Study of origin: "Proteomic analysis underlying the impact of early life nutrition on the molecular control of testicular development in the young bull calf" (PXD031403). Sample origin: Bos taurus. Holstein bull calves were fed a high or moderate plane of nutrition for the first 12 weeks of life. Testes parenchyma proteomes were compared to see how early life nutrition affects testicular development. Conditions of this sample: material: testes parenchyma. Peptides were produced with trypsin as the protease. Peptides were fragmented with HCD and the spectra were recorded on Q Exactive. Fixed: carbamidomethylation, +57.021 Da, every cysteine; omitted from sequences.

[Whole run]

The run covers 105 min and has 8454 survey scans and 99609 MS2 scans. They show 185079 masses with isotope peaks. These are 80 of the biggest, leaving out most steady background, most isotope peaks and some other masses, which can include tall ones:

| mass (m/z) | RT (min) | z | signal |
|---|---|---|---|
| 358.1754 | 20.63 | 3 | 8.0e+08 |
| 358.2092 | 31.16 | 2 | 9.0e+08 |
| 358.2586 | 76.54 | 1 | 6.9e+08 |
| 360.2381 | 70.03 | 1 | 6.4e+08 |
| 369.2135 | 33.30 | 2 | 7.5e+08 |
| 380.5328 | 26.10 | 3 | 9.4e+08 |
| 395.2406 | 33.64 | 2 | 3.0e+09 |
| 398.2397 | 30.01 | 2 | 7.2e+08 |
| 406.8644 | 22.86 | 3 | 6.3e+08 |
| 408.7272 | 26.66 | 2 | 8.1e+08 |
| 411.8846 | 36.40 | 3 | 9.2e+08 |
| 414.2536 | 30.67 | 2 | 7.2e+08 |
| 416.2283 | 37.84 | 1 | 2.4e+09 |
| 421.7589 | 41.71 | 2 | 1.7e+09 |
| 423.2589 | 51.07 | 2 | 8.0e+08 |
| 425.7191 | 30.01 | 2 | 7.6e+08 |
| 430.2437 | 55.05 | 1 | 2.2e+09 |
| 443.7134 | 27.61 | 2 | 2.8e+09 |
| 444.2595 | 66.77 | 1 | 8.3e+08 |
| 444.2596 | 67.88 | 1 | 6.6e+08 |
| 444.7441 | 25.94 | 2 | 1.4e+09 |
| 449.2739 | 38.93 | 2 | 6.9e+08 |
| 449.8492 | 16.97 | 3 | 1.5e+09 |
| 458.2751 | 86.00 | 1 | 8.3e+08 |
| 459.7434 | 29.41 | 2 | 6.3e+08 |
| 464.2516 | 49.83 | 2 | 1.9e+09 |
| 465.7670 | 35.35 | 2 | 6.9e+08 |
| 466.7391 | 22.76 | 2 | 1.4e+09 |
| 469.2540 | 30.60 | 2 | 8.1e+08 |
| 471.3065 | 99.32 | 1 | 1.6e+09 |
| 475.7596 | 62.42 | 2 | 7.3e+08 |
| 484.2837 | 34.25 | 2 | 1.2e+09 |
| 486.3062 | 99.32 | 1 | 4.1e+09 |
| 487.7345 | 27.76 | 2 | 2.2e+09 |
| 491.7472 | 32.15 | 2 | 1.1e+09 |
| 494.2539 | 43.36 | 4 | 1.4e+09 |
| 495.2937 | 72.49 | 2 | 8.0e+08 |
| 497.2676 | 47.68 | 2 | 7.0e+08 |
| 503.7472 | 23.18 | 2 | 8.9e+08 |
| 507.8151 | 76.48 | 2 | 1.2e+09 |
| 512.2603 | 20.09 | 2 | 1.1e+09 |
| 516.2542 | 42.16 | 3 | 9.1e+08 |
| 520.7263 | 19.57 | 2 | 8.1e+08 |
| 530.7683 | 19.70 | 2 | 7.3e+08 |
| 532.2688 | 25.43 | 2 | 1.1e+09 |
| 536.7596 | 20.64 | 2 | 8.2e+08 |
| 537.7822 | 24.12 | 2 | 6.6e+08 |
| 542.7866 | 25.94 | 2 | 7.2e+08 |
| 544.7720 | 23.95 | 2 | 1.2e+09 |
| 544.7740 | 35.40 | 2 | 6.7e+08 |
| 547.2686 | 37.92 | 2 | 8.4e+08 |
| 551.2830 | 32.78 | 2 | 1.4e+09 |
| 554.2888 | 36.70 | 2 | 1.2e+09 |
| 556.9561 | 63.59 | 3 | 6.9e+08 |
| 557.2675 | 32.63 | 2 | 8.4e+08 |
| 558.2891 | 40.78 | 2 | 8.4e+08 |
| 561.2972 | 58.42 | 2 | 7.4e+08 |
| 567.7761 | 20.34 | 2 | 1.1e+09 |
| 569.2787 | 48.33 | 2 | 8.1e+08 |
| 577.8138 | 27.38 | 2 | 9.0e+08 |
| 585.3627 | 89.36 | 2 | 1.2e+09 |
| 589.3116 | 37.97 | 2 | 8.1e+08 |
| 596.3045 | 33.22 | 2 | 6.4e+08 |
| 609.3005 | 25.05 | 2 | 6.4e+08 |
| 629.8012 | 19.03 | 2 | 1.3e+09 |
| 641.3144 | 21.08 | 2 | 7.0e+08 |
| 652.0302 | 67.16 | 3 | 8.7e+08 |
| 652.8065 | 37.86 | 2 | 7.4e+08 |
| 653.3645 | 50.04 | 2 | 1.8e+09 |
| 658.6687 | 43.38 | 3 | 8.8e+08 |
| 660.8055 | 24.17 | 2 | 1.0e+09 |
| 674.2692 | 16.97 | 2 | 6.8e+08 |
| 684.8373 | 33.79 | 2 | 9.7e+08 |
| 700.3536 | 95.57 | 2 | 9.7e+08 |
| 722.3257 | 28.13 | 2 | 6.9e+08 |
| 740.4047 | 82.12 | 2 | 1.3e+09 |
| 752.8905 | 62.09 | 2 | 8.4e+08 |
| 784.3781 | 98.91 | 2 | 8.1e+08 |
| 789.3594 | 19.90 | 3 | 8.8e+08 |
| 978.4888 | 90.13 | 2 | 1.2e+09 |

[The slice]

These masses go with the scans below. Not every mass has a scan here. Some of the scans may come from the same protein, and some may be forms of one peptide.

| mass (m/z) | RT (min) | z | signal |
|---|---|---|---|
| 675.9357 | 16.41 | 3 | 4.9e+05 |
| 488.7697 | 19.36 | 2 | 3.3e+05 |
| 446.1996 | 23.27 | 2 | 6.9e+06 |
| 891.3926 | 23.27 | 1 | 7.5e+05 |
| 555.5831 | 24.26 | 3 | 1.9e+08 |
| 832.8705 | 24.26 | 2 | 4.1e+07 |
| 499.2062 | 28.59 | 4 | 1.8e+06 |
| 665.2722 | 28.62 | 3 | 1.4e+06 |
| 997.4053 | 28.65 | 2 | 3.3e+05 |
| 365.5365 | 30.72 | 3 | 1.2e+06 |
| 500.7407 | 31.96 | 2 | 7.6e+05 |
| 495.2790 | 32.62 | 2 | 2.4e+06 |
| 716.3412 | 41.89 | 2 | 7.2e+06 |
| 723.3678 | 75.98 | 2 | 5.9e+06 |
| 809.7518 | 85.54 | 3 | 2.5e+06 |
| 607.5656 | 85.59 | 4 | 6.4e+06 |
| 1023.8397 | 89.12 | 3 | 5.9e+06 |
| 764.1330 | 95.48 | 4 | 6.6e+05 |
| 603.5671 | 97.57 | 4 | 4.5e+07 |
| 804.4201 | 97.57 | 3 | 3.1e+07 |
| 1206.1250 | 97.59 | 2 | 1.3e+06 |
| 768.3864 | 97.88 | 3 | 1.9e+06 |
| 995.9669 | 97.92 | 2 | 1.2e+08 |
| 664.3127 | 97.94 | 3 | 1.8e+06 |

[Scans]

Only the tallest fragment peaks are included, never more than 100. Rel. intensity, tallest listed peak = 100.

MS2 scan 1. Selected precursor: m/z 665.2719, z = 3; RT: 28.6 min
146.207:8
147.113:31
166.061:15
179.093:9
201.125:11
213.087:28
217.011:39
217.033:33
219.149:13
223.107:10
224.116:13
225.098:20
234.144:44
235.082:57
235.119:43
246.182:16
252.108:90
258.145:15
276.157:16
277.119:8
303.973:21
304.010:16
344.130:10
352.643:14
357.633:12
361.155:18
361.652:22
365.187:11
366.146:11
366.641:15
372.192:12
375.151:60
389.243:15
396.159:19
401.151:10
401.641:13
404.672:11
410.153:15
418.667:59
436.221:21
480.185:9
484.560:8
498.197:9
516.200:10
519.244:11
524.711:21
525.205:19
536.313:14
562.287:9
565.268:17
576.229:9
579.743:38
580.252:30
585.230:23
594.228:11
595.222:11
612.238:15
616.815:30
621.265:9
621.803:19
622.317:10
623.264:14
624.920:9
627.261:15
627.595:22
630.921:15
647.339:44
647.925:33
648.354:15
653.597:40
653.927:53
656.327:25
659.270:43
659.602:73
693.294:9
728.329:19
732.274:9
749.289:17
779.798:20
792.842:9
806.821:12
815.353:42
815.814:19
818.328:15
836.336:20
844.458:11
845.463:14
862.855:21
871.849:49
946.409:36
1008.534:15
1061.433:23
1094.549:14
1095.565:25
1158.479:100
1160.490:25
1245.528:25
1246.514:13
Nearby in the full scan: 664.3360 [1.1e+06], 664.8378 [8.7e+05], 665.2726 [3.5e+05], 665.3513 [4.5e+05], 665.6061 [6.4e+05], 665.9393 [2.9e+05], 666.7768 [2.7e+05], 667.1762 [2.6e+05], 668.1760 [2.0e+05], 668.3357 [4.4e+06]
Best candidate: NHGESSHSPDMSYEAMSK
Reliability: very high
Fragment ions:
147.11: y1
213.09: int(PD)
224.12: a2
225.10: int(SH)
234.14: y2
235.08: b2-17
252.11: b2
344.13: int(PDM)
365.19: y3
366.15: b7-18^2
366.64: b7-17^2
375.15: b7^2
410.15: b8-17^2
418.67: b8^2
436.22: y4
516.20: b10-17^2
524.71: b10^2
525.21: b5
565.27: y5
579.74: y10^2
594.23: b6-18
595.22: b6-17
612.24: b6
623.26: y11^2
627.26: y17^3
627.60: y17^3 M+1
659.27: precursor-18^3
659.60: precursor-17^3
728.33: y6
732.27: b7-17
749.29: b7
779.80: b14^2
815.35: y7
818.33: b8-18
836.34: b8
862.86: y16-18^2
871.85: y16^2
946.41: y8
1061.43: y9
1158.48: y10
1245.53: y11

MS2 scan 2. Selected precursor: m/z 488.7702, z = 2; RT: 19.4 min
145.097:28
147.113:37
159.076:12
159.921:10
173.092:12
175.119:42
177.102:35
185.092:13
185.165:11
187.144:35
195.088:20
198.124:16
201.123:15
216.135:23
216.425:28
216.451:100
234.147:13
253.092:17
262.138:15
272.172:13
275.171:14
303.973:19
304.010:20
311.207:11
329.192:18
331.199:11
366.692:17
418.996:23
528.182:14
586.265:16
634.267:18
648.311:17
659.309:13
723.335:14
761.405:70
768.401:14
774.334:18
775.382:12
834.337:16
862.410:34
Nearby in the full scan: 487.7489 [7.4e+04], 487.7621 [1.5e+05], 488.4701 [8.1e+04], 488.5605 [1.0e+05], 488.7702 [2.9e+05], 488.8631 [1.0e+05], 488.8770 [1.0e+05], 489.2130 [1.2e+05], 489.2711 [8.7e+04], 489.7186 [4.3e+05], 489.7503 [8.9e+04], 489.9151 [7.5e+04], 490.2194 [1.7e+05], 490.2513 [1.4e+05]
Best candidate: SKLDAEVSK
Reliability: moderate
Fragment ions:
147.11: y1
198.12: b2-18
216.14: b2
234.15: y2
311.21: b3-18
761.41: y7

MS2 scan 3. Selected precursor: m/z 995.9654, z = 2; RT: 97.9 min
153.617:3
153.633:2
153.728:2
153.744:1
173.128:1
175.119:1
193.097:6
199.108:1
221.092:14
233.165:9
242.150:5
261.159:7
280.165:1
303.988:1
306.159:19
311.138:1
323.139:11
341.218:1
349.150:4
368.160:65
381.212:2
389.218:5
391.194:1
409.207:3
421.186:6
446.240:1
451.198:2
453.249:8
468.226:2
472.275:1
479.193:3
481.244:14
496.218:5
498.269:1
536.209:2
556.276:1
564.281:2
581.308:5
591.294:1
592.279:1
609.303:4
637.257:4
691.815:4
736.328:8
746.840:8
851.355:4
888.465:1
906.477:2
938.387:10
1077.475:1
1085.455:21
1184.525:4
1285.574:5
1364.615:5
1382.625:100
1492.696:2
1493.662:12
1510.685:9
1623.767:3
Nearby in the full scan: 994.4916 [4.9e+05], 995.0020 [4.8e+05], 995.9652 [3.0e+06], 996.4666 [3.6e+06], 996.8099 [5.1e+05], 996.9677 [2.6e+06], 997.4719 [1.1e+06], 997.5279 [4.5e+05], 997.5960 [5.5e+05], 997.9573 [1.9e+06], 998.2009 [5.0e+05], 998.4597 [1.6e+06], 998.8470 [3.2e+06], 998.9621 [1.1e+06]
Best candidate: GYFIQPTVFSDVTDDMR
Reliability: very high
Fragment ions:
175.12: y1
193.10: a2
199.11: int(PT)
221.09: b2
233.17: int(FI-28)
242.15: int(IQ)
261.16: int(FI)
306.16: y2
311.14: int(YF)
368.16: b3
389.22: int(FIQ)
421.19: y3
453.25: a4
481.24: b4
536.21: y4
581.31: a5
591.29: b5-18
592.28: b5-17
609.30: b5
637.26: y5
691.82: y12^2
736.33: y6
746.84: y13-18^2
851.36: y7
888.47: b8-18
906.48: b8
938.39: y8
1085.46: y9
1184.53: y10
1285.57: y11
1364.62: y12-18
1382.63: y12
1493.66: y13-17
1510.69: y13
1623.77: y14

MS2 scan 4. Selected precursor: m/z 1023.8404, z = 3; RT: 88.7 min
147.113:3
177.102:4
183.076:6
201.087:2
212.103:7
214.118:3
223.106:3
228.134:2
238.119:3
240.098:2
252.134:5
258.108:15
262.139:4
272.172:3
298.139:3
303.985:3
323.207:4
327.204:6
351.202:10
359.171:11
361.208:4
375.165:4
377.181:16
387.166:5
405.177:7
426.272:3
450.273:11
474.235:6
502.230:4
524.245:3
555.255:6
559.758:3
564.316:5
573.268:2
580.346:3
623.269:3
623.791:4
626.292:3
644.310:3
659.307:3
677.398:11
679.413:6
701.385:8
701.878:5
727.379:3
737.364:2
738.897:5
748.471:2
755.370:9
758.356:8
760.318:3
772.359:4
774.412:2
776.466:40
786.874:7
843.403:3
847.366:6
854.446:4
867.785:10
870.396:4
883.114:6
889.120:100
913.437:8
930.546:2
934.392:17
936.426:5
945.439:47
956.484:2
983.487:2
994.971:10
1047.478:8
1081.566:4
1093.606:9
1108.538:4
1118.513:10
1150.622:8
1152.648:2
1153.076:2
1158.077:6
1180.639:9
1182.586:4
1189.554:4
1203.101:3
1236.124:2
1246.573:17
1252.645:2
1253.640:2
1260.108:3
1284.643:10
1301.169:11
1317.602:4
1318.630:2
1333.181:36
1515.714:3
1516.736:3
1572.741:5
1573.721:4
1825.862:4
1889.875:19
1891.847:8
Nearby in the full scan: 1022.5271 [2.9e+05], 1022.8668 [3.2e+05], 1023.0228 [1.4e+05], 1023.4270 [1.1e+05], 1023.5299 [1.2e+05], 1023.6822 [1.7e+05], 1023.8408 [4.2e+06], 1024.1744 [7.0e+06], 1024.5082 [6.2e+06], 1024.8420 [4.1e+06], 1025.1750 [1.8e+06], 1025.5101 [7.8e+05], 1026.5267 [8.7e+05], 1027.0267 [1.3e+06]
Best candidate: EAGFPPGVVNIVPGYGPTAGAAISSHM(+15.99)DVDK
Reliability: very high
Fragment ions:
147.11: y1
183.08: b2-18
201.09: b2
214.12: int(VN)
228.13: int(NI)
240.10: b3-18
252.13: int(PPG)
258.11: b3
262.14: y2
327.20: int(VNI)
351.20: int(PPGV)
361.21: y3
375.17: int(PGYG)
377.18: a4
387.17: b4-18
405.18: b4
426.27: int(VVNI)
450.27: int(PPGVV)
474.24: a5
502.23: b5
524.25: y9^2
559.76: y10^2
564.32: int(PPGVVN)
573.27: int(PGYGPT)
580.35: int(PGVVNI)
623.27: y5
623.79: y12^2
659.31: y13^2
727.38: a8
737.36: b8-18
755.37: b8
758.36: y15^2
760.32: y6
786.87: y16^2
847.37: y7
854.45: b9
870.40: y8-64
913.44: y19-64^2
934.39: y8
936.43: y19-18^2
945.44: y19^2
994.97: y20^2
1047.48: y9
1081.57: b11
1108.54: y22^2
1118.51: y10
1152.65: a12
1158.08: y23^2
1180.64: b12
1189.55: y11
1236.12: y25^2
1246.57: y12
1252.65: y26-64^2
1284.64: y26^2
1301.17: y27-64^2
1317.60: y13
1333.18: y27^2
1515.71: y15
1572.74: y16
1825.86: y19-64
1889.88: y19

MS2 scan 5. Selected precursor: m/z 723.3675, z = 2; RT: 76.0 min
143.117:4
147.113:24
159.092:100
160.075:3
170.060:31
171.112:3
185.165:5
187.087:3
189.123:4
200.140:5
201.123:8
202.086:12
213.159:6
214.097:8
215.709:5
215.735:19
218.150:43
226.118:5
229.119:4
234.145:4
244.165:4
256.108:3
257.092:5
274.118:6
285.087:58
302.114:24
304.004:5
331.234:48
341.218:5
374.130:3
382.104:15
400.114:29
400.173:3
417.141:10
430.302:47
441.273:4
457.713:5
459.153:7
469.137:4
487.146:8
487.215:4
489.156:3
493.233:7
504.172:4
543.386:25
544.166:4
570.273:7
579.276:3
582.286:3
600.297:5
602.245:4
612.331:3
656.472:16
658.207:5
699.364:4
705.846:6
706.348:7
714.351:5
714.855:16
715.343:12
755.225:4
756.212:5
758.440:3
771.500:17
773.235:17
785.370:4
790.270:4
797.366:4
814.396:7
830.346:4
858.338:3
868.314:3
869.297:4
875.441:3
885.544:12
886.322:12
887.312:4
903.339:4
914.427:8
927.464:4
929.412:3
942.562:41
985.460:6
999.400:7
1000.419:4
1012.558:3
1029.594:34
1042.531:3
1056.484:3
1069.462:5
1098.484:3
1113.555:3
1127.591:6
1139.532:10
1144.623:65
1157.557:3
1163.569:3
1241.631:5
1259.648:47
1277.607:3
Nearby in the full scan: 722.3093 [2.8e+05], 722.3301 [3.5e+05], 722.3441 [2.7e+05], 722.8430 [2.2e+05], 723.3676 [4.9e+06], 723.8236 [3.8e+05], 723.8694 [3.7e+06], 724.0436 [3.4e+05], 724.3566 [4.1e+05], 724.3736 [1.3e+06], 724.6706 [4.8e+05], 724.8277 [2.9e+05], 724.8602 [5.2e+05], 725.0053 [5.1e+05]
Best candidate: WDDSGNDIIVLAK
Reliability: very high
Fragment ions:
147.11: y1
159.09: Imm-W
185.17: int(IV-28)
200.14: y2-18
201.12: y2-17
213.16: int(IV)
218.15: y2
229.12: int(DI)
274.12: a2
302.11: b2
331.23: y3
374.13: int(DSGN)
417.14: b3
430.30: y4
441.27: int(DIIV)
504.17: b4
543.39: y5
656.47: y6
658.21: b6-17
714.86: precursor-17^2
771.50: y7
773.24: b7-17
790.27: b7
885.54: y8
886.32: b8-17
942.56: y9
999.40: b9-17
1029.59: y10
1098.48: b10-17
1127.59: y11-17
1144.62: y11
1241.63: y12-18
1259.65: y12

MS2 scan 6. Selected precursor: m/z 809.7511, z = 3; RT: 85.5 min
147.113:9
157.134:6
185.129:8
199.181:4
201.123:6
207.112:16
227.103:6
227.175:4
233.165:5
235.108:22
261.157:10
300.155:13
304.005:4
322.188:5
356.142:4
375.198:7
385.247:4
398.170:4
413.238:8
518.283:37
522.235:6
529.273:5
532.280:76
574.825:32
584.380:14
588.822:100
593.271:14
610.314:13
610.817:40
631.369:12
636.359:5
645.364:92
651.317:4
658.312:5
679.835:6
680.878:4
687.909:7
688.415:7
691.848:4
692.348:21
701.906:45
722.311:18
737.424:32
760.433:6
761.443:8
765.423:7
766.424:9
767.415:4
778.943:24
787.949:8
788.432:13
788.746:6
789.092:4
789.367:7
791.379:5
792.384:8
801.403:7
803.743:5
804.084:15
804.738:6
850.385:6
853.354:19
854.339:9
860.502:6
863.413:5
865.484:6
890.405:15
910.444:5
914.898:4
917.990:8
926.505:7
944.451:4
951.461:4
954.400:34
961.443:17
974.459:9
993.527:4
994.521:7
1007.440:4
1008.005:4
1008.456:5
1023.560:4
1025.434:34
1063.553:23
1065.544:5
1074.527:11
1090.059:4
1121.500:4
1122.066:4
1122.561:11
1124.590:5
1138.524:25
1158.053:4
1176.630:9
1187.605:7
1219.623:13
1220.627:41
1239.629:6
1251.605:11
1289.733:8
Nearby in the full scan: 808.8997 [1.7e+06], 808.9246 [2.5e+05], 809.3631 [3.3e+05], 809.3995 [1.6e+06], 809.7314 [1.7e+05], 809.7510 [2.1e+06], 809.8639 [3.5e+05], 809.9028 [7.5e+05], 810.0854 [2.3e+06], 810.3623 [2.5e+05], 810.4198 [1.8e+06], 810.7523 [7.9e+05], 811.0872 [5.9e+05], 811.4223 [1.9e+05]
Best candidate: LADLIERDHLLLATMEAM(+15.99)NGGK
Reliability: very high
Fragment ions:
147.11: y1
157.13: a2
185.13: b2
199.18: int(LI-28)
227.18: int(LI)
261.16: y3
300.16: b3
375.20: y4
385.25: a4
413.24: b4
522.24: y5
529.27: y6-64
532.28: b9^2
588.82: b10^2
593.27: y6
636.36: b11-18^2
645.36: b11^2
658.31: y7-64
701.91: b12^2
722.31: y7
737.42: b13^2
778.94: b14-18^2
787.95: b14^2
803.74: precursor-18^3
804.08: precursor-18^3 M+1
853.35: y8
890.41: y9-64
917.99: b16^2
951.46: y17^2
954.40: y9
961.44: y10-64
1008.01: y18^2
1025.43: y10
1063.55: b9
1074.53: y11-64
1090.06: y20-64^2
1121.50: y11-17
1122.07: y20^2
1138.52: y11
1176.63: b10
1187.61: y12-64
1251.61: y12
1289.73: b11
Further peaks fit a co-eluting peptide: SFYPEEVSSMVLTK, 2+, precursor 808.90. Ions: b2 235.11, b3 398.17, y7 765.42, y9 993.53, y11 1219.62

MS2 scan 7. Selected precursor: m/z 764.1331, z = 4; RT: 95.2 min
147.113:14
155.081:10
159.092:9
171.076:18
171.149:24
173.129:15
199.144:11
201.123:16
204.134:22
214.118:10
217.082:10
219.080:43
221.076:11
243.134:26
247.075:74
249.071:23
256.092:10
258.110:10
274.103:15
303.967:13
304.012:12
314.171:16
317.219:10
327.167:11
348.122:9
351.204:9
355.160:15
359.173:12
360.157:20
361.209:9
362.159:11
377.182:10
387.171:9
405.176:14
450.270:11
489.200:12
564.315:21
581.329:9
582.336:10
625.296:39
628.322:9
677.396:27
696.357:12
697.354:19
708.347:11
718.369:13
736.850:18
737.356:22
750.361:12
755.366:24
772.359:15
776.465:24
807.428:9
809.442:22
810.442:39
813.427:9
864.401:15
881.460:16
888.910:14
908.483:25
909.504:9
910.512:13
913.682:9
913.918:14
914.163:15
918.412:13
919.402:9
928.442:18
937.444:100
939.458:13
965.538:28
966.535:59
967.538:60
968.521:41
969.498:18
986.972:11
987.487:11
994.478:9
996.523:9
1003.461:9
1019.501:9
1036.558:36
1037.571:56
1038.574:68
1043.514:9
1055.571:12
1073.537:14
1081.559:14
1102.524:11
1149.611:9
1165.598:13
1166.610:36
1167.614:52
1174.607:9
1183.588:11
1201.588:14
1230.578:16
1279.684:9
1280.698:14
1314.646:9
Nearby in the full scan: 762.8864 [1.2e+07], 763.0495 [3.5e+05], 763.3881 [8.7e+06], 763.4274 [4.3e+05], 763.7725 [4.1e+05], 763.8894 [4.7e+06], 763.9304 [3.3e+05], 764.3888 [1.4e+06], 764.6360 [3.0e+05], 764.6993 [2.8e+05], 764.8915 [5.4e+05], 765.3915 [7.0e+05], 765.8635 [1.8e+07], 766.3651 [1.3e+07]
Against scan 4, this peptide measures about 16.00 Da lighter. Recurring here: scan 4's b3, b4, b8, b11, y1 and y3. Shifted by that mass, divided by the ion's charge: scan 4's y8 to 918.41, y10 to 1102.52, y12 to 1230.58, y15^2 to 750.36, y19^2 to 937.44.
Best candidate: EAGFPPGVVNIVPGYGPTAGAAISSHMDVDK
Reliability: high
Fragment ions:
147.11: y1
258.11: b3
361.21: y3
377.18: a4
387.17: b4-18
405.18: b4
625.30: y19^3
737.36: b8-18
750.36: y15^2
755.37: b8
888.91: y18^2
918.41: y8
928.44: y19-18^2
937.44: y19^2
986.97: y20^2
1043.51: y21^2
1081.56: b11
1102.52: y10
1230.58: y12
Further peaks fit a co-eluting peptide: DMLEAGVLDTYLGK, 2+, precursor 762.88. Ions: y2 204.13, b2 247.08, y3 317.22, b3 360.16, b4 489.20, y5 581.33, y6 696.36, y7 809.44

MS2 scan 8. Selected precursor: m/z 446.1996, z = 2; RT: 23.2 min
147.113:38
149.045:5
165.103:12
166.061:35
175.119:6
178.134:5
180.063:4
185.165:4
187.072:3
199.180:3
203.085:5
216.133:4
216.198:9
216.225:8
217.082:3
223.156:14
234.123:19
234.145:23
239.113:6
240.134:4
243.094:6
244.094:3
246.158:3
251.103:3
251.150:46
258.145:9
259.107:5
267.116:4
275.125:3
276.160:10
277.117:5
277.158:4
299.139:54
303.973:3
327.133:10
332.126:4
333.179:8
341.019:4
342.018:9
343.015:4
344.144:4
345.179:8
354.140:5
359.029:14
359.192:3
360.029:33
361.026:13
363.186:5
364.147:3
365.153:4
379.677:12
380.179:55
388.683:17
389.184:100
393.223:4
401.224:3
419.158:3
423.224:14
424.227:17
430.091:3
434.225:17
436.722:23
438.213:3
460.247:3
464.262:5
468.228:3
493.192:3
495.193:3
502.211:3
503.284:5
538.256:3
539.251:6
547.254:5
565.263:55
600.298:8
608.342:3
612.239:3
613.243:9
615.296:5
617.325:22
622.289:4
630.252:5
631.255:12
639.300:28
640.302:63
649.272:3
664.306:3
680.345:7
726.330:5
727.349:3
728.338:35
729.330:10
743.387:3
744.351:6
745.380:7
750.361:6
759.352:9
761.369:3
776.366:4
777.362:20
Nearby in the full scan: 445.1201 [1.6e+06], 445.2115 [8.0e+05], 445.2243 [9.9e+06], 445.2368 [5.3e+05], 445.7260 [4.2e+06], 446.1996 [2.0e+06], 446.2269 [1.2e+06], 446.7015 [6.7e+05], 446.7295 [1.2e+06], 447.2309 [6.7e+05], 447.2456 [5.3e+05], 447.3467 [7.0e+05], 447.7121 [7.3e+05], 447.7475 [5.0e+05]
Best candidate: YYMAESK
Reliability: very high
Fragment ions:
147.11: y1
216.13: y2-18
234.15: y2
299.14: a2
327.13: b2
332.13: int(MAE)
345.18: y3-18
363.19: y3
419.16: int(MAES)
434.23: y4
495.19: int(YMAE)
547.25: y5-18
565.26: y5
728.34: y6

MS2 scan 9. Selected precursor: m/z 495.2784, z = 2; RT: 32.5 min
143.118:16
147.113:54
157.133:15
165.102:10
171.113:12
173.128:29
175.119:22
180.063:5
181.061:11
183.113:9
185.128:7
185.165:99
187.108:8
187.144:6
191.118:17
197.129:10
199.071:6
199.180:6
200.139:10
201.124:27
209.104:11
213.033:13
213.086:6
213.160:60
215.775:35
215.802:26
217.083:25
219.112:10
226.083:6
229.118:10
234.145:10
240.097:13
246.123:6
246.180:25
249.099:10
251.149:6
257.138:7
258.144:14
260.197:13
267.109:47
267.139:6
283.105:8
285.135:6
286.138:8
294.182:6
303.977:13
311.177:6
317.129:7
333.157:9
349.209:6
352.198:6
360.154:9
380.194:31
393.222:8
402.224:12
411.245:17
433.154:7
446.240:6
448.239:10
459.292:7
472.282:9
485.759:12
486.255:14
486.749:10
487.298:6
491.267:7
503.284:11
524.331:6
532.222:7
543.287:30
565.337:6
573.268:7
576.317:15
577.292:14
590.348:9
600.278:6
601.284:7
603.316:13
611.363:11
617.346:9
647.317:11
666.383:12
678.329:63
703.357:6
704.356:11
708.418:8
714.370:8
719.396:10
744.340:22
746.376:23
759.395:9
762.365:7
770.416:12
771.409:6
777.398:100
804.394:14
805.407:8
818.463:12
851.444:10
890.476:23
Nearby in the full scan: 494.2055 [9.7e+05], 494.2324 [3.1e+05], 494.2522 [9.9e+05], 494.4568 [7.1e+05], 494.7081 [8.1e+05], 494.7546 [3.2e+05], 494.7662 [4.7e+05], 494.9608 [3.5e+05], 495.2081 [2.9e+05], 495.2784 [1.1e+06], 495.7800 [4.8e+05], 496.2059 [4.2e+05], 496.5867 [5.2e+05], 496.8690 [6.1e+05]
Best candidate: VLVTESDVK
Reliability: very high
Fragment ions:
147.11: y1
185.17: a2
213.16: b2
246.18: y2
380.19: y7-18^2
433.15: int(TESD)
448.24: y4
678.33: y6
759.40: y7-18
777.40: y7
890.48: y8
Further peaks fit a co-eluting peptide: FANLPNNAK, 2+, precursor 494.76. Ions: b2 219.11, b3 333.16, b4 446.24, y5 543.29, y7 770.42

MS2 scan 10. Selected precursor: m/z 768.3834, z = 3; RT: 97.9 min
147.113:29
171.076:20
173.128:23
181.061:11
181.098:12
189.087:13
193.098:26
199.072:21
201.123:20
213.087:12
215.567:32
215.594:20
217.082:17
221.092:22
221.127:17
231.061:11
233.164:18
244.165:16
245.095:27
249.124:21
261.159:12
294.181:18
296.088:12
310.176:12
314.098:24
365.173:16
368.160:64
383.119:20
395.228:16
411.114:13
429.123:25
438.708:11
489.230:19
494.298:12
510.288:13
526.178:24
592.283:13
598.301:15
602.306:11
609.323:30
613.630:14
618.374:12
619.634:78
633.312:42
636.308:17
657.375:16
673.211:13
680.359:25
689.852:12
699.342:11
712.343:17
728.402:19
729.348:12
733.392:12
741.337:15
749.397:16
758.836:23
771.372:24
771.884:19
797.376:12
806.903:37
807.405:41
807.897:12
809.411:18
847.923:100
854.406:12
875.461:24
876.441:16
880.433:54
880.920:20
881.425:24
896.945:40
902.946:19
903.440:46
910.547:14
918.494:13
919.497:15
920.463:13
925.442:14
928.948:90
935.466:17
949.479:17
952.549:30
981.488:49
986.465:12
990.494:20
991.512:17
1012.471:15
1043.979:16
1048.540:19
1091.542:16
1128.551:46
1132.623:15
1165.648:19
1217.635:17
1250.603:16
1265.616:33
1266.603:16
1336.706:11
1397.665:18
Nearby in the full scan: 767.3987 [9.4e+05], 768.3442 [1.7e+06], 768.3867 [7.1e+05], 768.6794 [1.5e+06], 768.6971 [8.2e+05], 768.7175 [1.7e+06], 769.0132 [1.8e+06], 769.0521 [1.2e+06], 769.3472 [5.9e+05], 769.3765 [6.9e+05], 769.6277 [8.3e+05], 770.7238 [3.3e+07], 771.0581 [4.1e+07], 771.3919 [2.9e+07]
Compared with scan 3, this peptide measures about 312.21 Da heavier. The peaks in common include that scan's b2 and b3. Moved by the same mass: scan 3's y2 to 618.37 (y5 here), y3 to 733.39 (y6 here), y5 to 949.48 (y8 here), y6 to 1048.54 (y9 here), y8 to 1250.60 (y11 here).
Best candidate: GYFIQPTVFSDVTDDMRIAK
Reliability: very high
Fragment ions:
147.11: y1
193.10: a2
201.12: y2-17
221.09: b2
368.16: b3
592.28: b5-17
618.37: y5
699.34: y12^2
733.39: y6
807.41: b7
847.92: y15^2
902.95: y16-18^2
903.44: y16-17^2
949.48: y8
1048.54: y9
1250.60: y11
1397.67: y12
Further peaks fit a co-eluting peptide: ESDDPM(+15.99)AYIHFTAEGEVTFK, 3+, precursor 768.35. Ions: b2 217.08, y2 294.18, y3 395.23, y4 494.30, y6 680.36, y9 981.49, y10 1128.55, y11 1265.62

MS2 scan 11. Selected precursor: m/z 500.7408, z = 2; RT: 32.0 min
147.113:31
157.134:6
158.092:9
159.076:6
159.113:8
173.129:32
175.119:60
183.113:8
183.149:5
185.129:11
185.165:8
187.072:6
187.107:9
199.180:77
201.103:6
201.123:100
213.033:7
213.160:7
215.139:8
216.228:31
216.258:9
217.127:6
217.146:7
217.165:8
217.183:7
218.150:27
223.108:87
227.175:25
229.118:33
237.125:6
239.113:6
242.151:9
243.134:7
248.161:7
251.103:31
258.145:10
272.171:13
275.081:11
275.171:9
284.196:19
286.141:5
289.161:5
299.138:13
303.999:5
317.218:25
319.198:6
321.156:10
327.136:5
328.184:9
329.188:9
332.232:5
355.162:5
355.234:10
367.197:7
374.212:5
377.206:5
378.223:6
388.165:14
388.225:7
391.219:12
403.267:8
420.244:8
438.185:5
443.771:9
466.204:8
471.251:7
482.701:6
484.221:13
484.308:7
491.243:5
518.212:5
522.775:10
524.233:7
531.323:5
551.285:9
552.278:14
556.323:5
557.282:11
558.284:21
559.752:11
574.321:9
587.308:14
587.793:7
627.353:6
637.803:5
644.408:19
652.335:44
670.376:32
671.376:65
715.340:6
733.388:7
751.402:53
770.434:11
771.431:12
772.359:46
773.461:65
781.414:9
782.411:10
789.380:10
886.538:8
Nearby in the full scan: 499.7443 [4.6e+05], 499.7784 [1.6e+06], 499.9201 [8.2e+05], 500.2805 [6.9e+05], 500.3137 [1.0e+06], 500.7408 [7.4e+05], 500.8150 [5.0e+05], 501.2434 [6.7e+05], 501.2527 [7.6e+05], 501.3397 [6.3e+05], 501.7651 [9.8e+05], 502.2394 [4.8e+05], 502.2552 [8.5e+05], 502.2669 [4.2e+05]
Best candidate: DLGYGQGYK
Reliability: very high
Fragment ions:
147.11: y1
201.12: a2
229.12: b2
258.15: a3
286.14: b3
367.20: y3
552.28: y5
715.34: y6
772.36: y7
Further peaks fit a co-eluting peptide: LIELQAGKK, 2+, precursor 500.31. Ions: b2 227.18, y3 332.23, y4 403.27, y5 531.32, y6 644.41, y8 886.54

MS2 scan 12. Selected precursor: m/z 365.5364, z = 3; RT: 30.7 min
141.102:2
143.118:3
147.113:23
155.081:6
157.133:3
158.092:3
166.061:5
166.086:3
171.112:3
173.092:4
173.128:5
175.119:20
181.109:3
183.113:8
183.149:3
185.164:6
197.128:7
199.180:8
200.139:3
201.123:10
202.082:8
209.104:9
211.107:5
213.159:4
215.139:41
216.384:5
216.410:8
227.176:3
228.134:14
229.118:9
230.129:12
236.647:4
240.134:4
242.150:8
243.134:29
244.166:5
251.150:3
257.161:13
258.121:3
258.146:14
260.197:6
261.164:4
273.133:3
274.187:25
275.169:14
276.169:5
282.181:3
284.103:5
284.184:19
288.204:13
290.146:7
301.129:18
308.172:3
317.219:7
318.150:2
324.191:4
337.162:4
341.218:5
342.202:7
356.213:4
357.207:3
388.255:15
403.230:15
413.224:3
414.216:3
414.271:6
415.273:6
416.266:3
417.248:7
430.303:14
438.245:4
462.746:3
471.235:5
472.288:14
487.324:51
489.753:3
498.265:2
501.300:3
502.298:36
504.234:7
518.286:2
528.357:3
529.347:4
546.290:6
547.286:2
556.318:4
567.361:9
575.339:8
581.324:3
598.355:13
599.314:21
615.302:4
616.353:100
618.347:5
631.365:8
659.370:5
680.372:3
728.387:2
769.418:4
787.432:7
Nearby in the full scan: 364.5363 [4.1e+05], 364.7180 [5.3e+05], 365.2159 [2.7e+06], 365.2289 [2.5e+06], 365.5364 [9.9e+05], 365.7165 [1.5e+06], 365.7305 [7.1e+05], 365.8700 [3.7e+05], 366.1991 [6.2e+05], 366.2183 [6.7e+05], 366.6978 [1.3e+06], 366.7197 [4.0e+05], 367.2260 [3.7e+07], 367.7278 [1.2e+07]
Best candidate: VAHQLEELR
Reliability: high
Fragment ions:
143.12: a2
158.09: y1-17
171.11: b2
175.12: y1
288.20: y2
308.17: b3
417.25: y3
462.75: y7^2
489.75: y8-17^2
498.27: y8^2
546.29: y4
659.37: y5
769.42: y6-18
787.43: y6

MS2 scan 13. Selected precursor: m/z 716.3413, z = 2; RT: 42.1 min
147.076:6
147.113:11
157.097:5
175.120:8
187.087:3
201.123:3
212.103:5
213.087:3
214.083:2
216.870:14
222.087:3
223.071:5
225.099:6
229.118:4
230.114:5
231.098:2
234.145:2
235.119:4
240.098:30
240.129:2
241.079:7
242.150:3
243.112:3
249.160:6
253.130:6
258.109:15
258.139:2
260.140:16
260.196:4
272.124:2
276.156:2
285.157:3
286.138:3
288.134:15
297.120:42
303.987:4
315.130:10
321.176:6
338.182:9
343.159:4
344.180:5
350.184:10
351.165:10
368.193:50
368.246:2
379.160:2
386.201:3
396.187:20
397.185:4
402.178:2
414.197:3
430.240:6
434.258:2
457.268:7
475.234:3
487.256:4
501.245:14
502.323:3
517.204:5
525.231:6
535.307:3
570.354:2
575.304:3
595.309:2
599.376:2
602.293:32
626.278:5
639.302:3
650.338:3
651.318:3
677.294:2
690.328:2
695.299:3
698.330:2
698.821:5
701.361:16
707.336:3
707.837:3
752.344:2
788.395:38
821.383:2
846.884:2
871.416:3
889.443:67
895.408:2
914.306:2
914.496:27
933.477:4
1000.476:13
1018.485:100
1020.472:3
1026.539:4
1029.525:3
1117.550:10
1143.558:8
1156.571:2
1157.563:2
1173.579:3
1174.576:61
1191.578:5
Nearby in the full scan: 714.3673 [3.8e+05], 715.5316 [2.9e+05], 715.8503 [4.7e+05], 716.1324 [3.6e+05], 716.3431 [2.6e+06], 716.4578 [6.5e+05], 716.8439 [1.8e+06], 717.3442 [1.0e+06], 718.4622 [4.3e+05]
Best candidate: EQGVETSVTYYR
Reliability: very high
Fragment ions:
157.10: int(GV)
175.12: y1
201.12: int(VT)
213.09: int(ET-18)
229.12: int(VE)
230.11: a2
231.10: int(ET)
240.10: b2-18
241.08: b2-17
258.11: b2
285.16: int(QGV)
286.14: int(GVE)
297.12: b3-18
315.13: b3
338.18: y2
386.20: a4
396.19: b4-18
414.20: b4
501.25: y3
525.23: b5-18
602.29: y4
626.28: b6-18
701.36: y5
707.34: precursor-18^2
707.84: precursor-18^2 M+1
788.40: y6
889.44: y7
1000.48: y8-18
1018.49: y8
1117.55: y9
1156.57: y10-18
1174.58: y10

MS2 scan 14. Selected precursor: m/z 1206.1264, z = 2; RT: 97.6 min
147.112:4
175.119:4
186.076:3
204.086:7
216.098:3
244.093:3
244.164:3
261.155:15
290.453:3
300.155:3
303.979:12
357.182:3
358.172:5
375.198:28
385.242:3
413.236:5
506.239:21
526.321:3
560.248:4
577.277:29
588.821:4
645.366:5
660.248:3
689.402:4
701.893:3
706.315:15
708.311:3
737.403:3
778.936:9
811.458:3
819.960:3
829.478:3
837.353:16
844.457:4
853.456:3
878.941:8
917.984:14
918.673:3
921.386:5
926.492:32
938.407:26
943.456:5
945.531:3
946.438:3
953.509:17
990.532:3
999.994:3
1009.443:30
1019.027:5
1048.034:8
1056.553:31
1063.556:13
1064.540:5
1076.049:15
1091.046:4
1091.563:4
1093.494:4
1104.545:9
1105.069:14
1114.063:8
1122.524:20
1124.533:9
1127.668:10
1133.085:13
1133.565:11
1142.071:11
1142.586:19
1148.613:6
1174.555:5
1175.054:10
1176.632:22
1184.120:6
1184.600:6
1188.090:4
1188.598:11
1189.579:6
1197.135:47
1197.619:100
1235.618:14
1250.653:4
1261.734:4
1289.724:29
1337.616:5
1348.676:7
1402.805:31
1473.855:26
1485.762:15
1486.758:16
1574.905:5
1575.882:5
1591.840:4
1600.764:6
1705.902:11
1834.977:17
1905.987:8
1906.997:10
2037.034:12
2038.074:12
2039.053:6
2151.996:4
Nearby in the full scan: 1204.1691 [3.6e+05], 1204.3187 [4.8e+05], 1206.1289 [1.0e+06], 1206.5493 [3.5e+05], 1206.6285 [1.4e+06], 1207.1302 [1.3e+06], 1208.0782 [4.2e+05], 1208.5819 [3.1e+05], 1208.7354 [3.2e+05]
Against scan 6, the neutral mass is about 15.99 Da lighter. Shared peaks include that scan's b10, b11, b11^2, b12^2, b16^2, y1, y3 and y4. Moved by the same mass: that scan's y5 to 506.24, y6 to 577.28, y7 to 706.32, y8 to 837.35, y9 to 938.41.
Best candidate: LADLIERDHLLLATMEAMNGGK
Reliability: very high
Fragment ions:
147.11: y1
261.16: y3
300.16: b3
358.17: y4-17
375.20: y4
385.24: a4
413.24: b4
506.24: y5
526.32: b5
560.25: y6-17
577.28: y6
645.37: b11^2
701.89: b12^2
706.32: y7
778.94: b14-18^2
811.46: b7
837.35: y8
844.46: b15-18^2
853.46: b15^2
878.94: y16^2
917.98: b16^2
921.39: y9-17
926.49: b8
938.41: y9
943.46: y17^2
953.51: b17^2
999.99: y18^2
1009.44: y10
1019.03: b18^2
1048.03: y19-17^2
1056.55: y19^2
1063.56: b9
1076.05: b19^2
1104.55: b20^2
1105.07: y20-18^2
1114.06: y20^2
1122.52: y11
1133.09: b21^2
1176.63: b10
1197.14: precursor-18^2
1197.62: precursor-17^2
1235.62: y12
1289.72: b11
1348.68: y13
1402.81: b12
1473.86: b13
1485.76: y14
1486.76: y14 M+1
1574.91: b14
1600.76: y15
1705.90: b15
1834.98: b16
1905.99: b17
1907.00: b17 M+1
2037.03: b18

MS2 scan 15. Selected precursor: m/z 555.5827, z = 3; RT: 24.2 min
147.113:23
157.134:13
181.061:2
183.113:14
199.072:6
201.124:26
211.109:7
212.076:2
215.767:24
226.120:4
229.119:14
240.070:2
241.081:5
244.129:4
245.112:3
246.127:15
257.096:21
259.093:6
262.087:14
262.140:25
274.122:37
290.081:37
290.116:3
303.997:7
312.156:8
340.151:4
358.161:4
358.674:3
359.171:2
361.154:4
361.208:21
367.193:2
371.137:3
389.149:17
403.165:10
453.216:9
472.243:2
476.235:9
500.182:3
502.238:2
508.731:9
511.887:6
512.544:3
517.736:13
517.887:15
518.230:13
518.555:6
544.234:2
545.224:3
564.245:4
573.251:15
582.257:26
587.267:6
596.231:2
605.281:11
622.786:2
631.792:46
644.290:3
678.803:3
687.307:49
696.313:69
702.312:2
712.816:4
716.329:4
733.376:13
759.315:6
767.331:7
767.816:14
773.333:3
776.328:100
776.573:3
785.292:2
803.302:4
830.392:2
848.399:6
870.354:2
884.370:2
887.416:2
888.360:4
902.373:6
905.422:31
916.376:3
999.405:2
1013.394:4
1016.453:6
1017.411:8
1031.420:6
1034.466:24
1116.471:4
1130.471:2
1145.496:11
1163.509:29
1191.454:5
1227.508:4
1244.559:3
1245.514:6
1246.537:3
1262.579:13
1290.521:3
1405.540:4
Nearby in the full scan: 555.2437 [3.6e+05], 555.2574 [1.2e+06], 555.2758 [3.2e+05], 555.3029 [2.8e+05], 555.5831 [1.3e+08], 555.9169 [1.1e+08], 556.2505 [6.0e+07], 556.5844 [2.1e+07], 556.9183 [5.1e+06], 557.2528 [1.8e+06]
Best candidate: LCEVEEGDKEDVDK
Reliability: very high
Fragment ions:
147.11: y1
201.12: int(EV-28)
211.11: int(EV-18)
229.12: int(EV)
241.08: int(EE-18)
244.13: y2-18
245.11: y2-17
246.13: a2
259.09: int(EE)
262.09: int(CE-28)
262.14: y2
274.12: b2
290.08: int(CE)
340.15: int(EVE-18)
358.16: int(EVE)
358.67: y6-17^2
361.21: y3
367.19: y6^2
371.14: int(CEV-18)
389.15: int(CEV)
403.17: b3
453.22: y8^2
472.24: int(KEDV)
476.24: y4
502.24: b4
508.73: y9-18^2
517.74: y9^2
517.89: y13^3
573.25: y10-18^2
582.26: y10^2
587.27: y5-18
605.28: y5
622.79: y11-18^2
631.79: y11^2
687.31: y12-18^2
696.31: y12^2
733.38: y6
767.33: y13-18^2
767.82: y13-17^2
776.33: y13^2
830.39: y7-18
848.40: y7
887.42: y8-18
905.42: y8
1016.45: y9-18
1034.47: y9
1145.50: y10-18
1163.51: y10
1244.56: y11-18
1262.58: y11

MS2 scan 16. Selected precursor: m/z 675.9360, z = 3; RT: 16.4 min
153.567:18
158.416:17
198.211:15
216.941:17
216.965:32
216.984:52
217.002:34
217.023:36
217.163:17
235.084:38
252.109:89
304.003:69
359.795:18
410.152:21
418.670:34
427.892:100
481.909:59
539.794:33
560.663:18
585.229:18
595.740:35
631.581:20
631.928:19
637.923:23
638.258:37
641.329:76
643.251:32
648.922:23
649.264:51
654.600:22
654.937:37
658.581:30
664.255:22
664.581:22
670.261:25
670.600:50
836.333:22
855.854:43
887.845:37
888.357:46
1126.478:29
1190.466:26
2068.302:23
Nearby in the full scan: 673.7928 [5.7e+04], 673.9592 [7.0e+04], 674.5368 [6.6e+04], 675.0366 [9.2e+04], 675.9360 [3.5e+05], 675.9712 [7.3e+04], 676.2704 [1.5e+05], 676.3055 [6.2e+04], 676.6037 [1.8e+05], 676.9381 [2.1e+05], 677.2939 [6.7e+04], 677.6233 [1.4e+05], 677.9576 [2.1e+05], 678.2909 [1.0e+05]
Against scan 1, this peptide measures about 31.99 Da heavier. Shared peaks include that scan's b2, b8 and b8^2. Moved by the same mass, divided by the ion's charge: scan 1's y10 to 1190.47, y10^2 to 595.74, y16^2 to 887.85, y17^3 to 637.92.
Best candidate: NHGESSHSPDM(+15.99)SYEAM(+15.99)SK
Reliability: low
Fragment ions:
235.08: b2-17
252.11: b2
410.15: b8-17^2
418.67: b8^2
595.74: y10^2
637.92: y17^3
638.26: y17^3 M+1
654.60: precursor-64^3
654.94: precursor-64^3 M+1
670.26: precursor-17^3
670.60: precursor-17^3 M+1
836.33: b8
855.85: y16-64^2
887.85: y16^2
1126.48: y10-64
1190.47: y10

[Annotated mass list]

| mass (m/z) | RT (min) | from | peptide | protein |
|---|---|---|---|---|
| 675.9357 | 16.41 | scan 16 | NHGESSHSPDM(+15.99)SYEAM(+15.99)SK (uncertain) | ABHD11, if the peptide is right |
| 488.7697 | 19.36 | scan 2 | SKLDAEVSK (uncertain) | CTNNA1, if the peptide is right |
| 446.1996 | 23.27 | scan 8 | YYMAESK | CYB5B |
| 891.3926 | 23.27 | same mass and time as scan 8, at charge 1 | YYMAESK | CYB5B |
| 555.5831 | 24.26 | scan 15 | LCEVEEGDKEDVDK | ALDH1A1 |
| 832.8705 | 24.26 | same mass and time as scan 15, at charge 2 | LCEVEEGDKEDVDK | ALDH1A1 |
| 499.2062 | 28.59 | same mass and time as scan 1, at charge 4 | NHGESSHSPDMSYEAMSK | ABHD11 |
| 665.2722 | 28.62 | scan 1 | NHGESSHSPDMSYEAMSK | ABHD11 |
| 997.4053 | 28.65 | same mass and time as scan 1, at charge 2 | NHGESSHSPDMSYEAMSK | ABHD11 |
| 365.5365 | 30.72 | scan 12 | VAHQLEELR | CHGA |
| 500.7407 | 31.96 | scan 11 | DLGYGQGYK | WRNIP1 |
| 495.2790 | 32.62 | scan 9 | VLVTESDVK | WRNIP1 |
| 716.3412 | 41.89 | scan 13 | EQGVETSVTYYR | CYB5B |
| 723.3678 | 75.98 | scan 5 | WDDSGNDIIVLAK | CTNNA1 |
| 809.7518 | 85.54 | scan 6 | LADLIERDHLLLATMEAM(+15.99)NGGK | ALDH1A1 |
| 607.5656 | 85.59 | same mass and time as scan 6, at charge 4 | LADLIERDHLLLATMEAM(+15.99)NGGK | ALDH1A1 |
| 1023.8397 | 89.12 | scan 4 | EAGFPPGVVNIVPGYGPTAGAAISSHM(+15.99)DVDK | ALDH1A1 |
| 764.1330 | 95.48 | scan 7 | EAGFPPGVVNIVPGYGPTAGAAISSHMDVDK | ALDH1A1 |
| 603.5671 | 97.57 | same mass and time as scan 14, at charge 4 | LADLIERDHLLLATMEAMNGGK | ALDH1A1 |
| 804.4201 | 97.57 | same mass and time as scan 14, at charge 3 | LADLIERDHLLLATMEAMNGGK | ALDH1A1 |
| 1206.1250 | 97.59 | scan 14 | LADLIERDHLLLATMEAMNGGK | ALDH1A1 |
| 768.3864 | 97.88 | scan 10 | GYFIQPTVFSDVTDDMRIAK | ALDH1A1 |
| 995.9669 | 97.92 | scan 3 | GYFIQPTVFSDVTDDMR | ALDH1A1 |
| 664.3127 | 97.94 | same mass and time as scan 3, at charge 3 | GYFIQPTVFSDVTDDMR | ALDH1A1 |

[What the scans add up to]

- Scans 3, 4, 6, 7, 10, 14 and 15: 5 peptides of Aldehyde dehydrogenase 1A1 (ALDH1A1, P48644). These scans cover residues 49-62, 92-113, 211-241 and 379-398 of its 501 residues.
- Scans 8 and 13: 2 peptides of Cytochrome b5 type B (CYB5B, A0ABI0P008). These scans cover residues 17-28 and 142-148 of its 150 residues.
- Scans 9 and 11: 2 peptides of ATPase WRNIP1 (WRNIP1, A6QR70). These scans cover residues 447-455 and 601-609 of its 638 residues.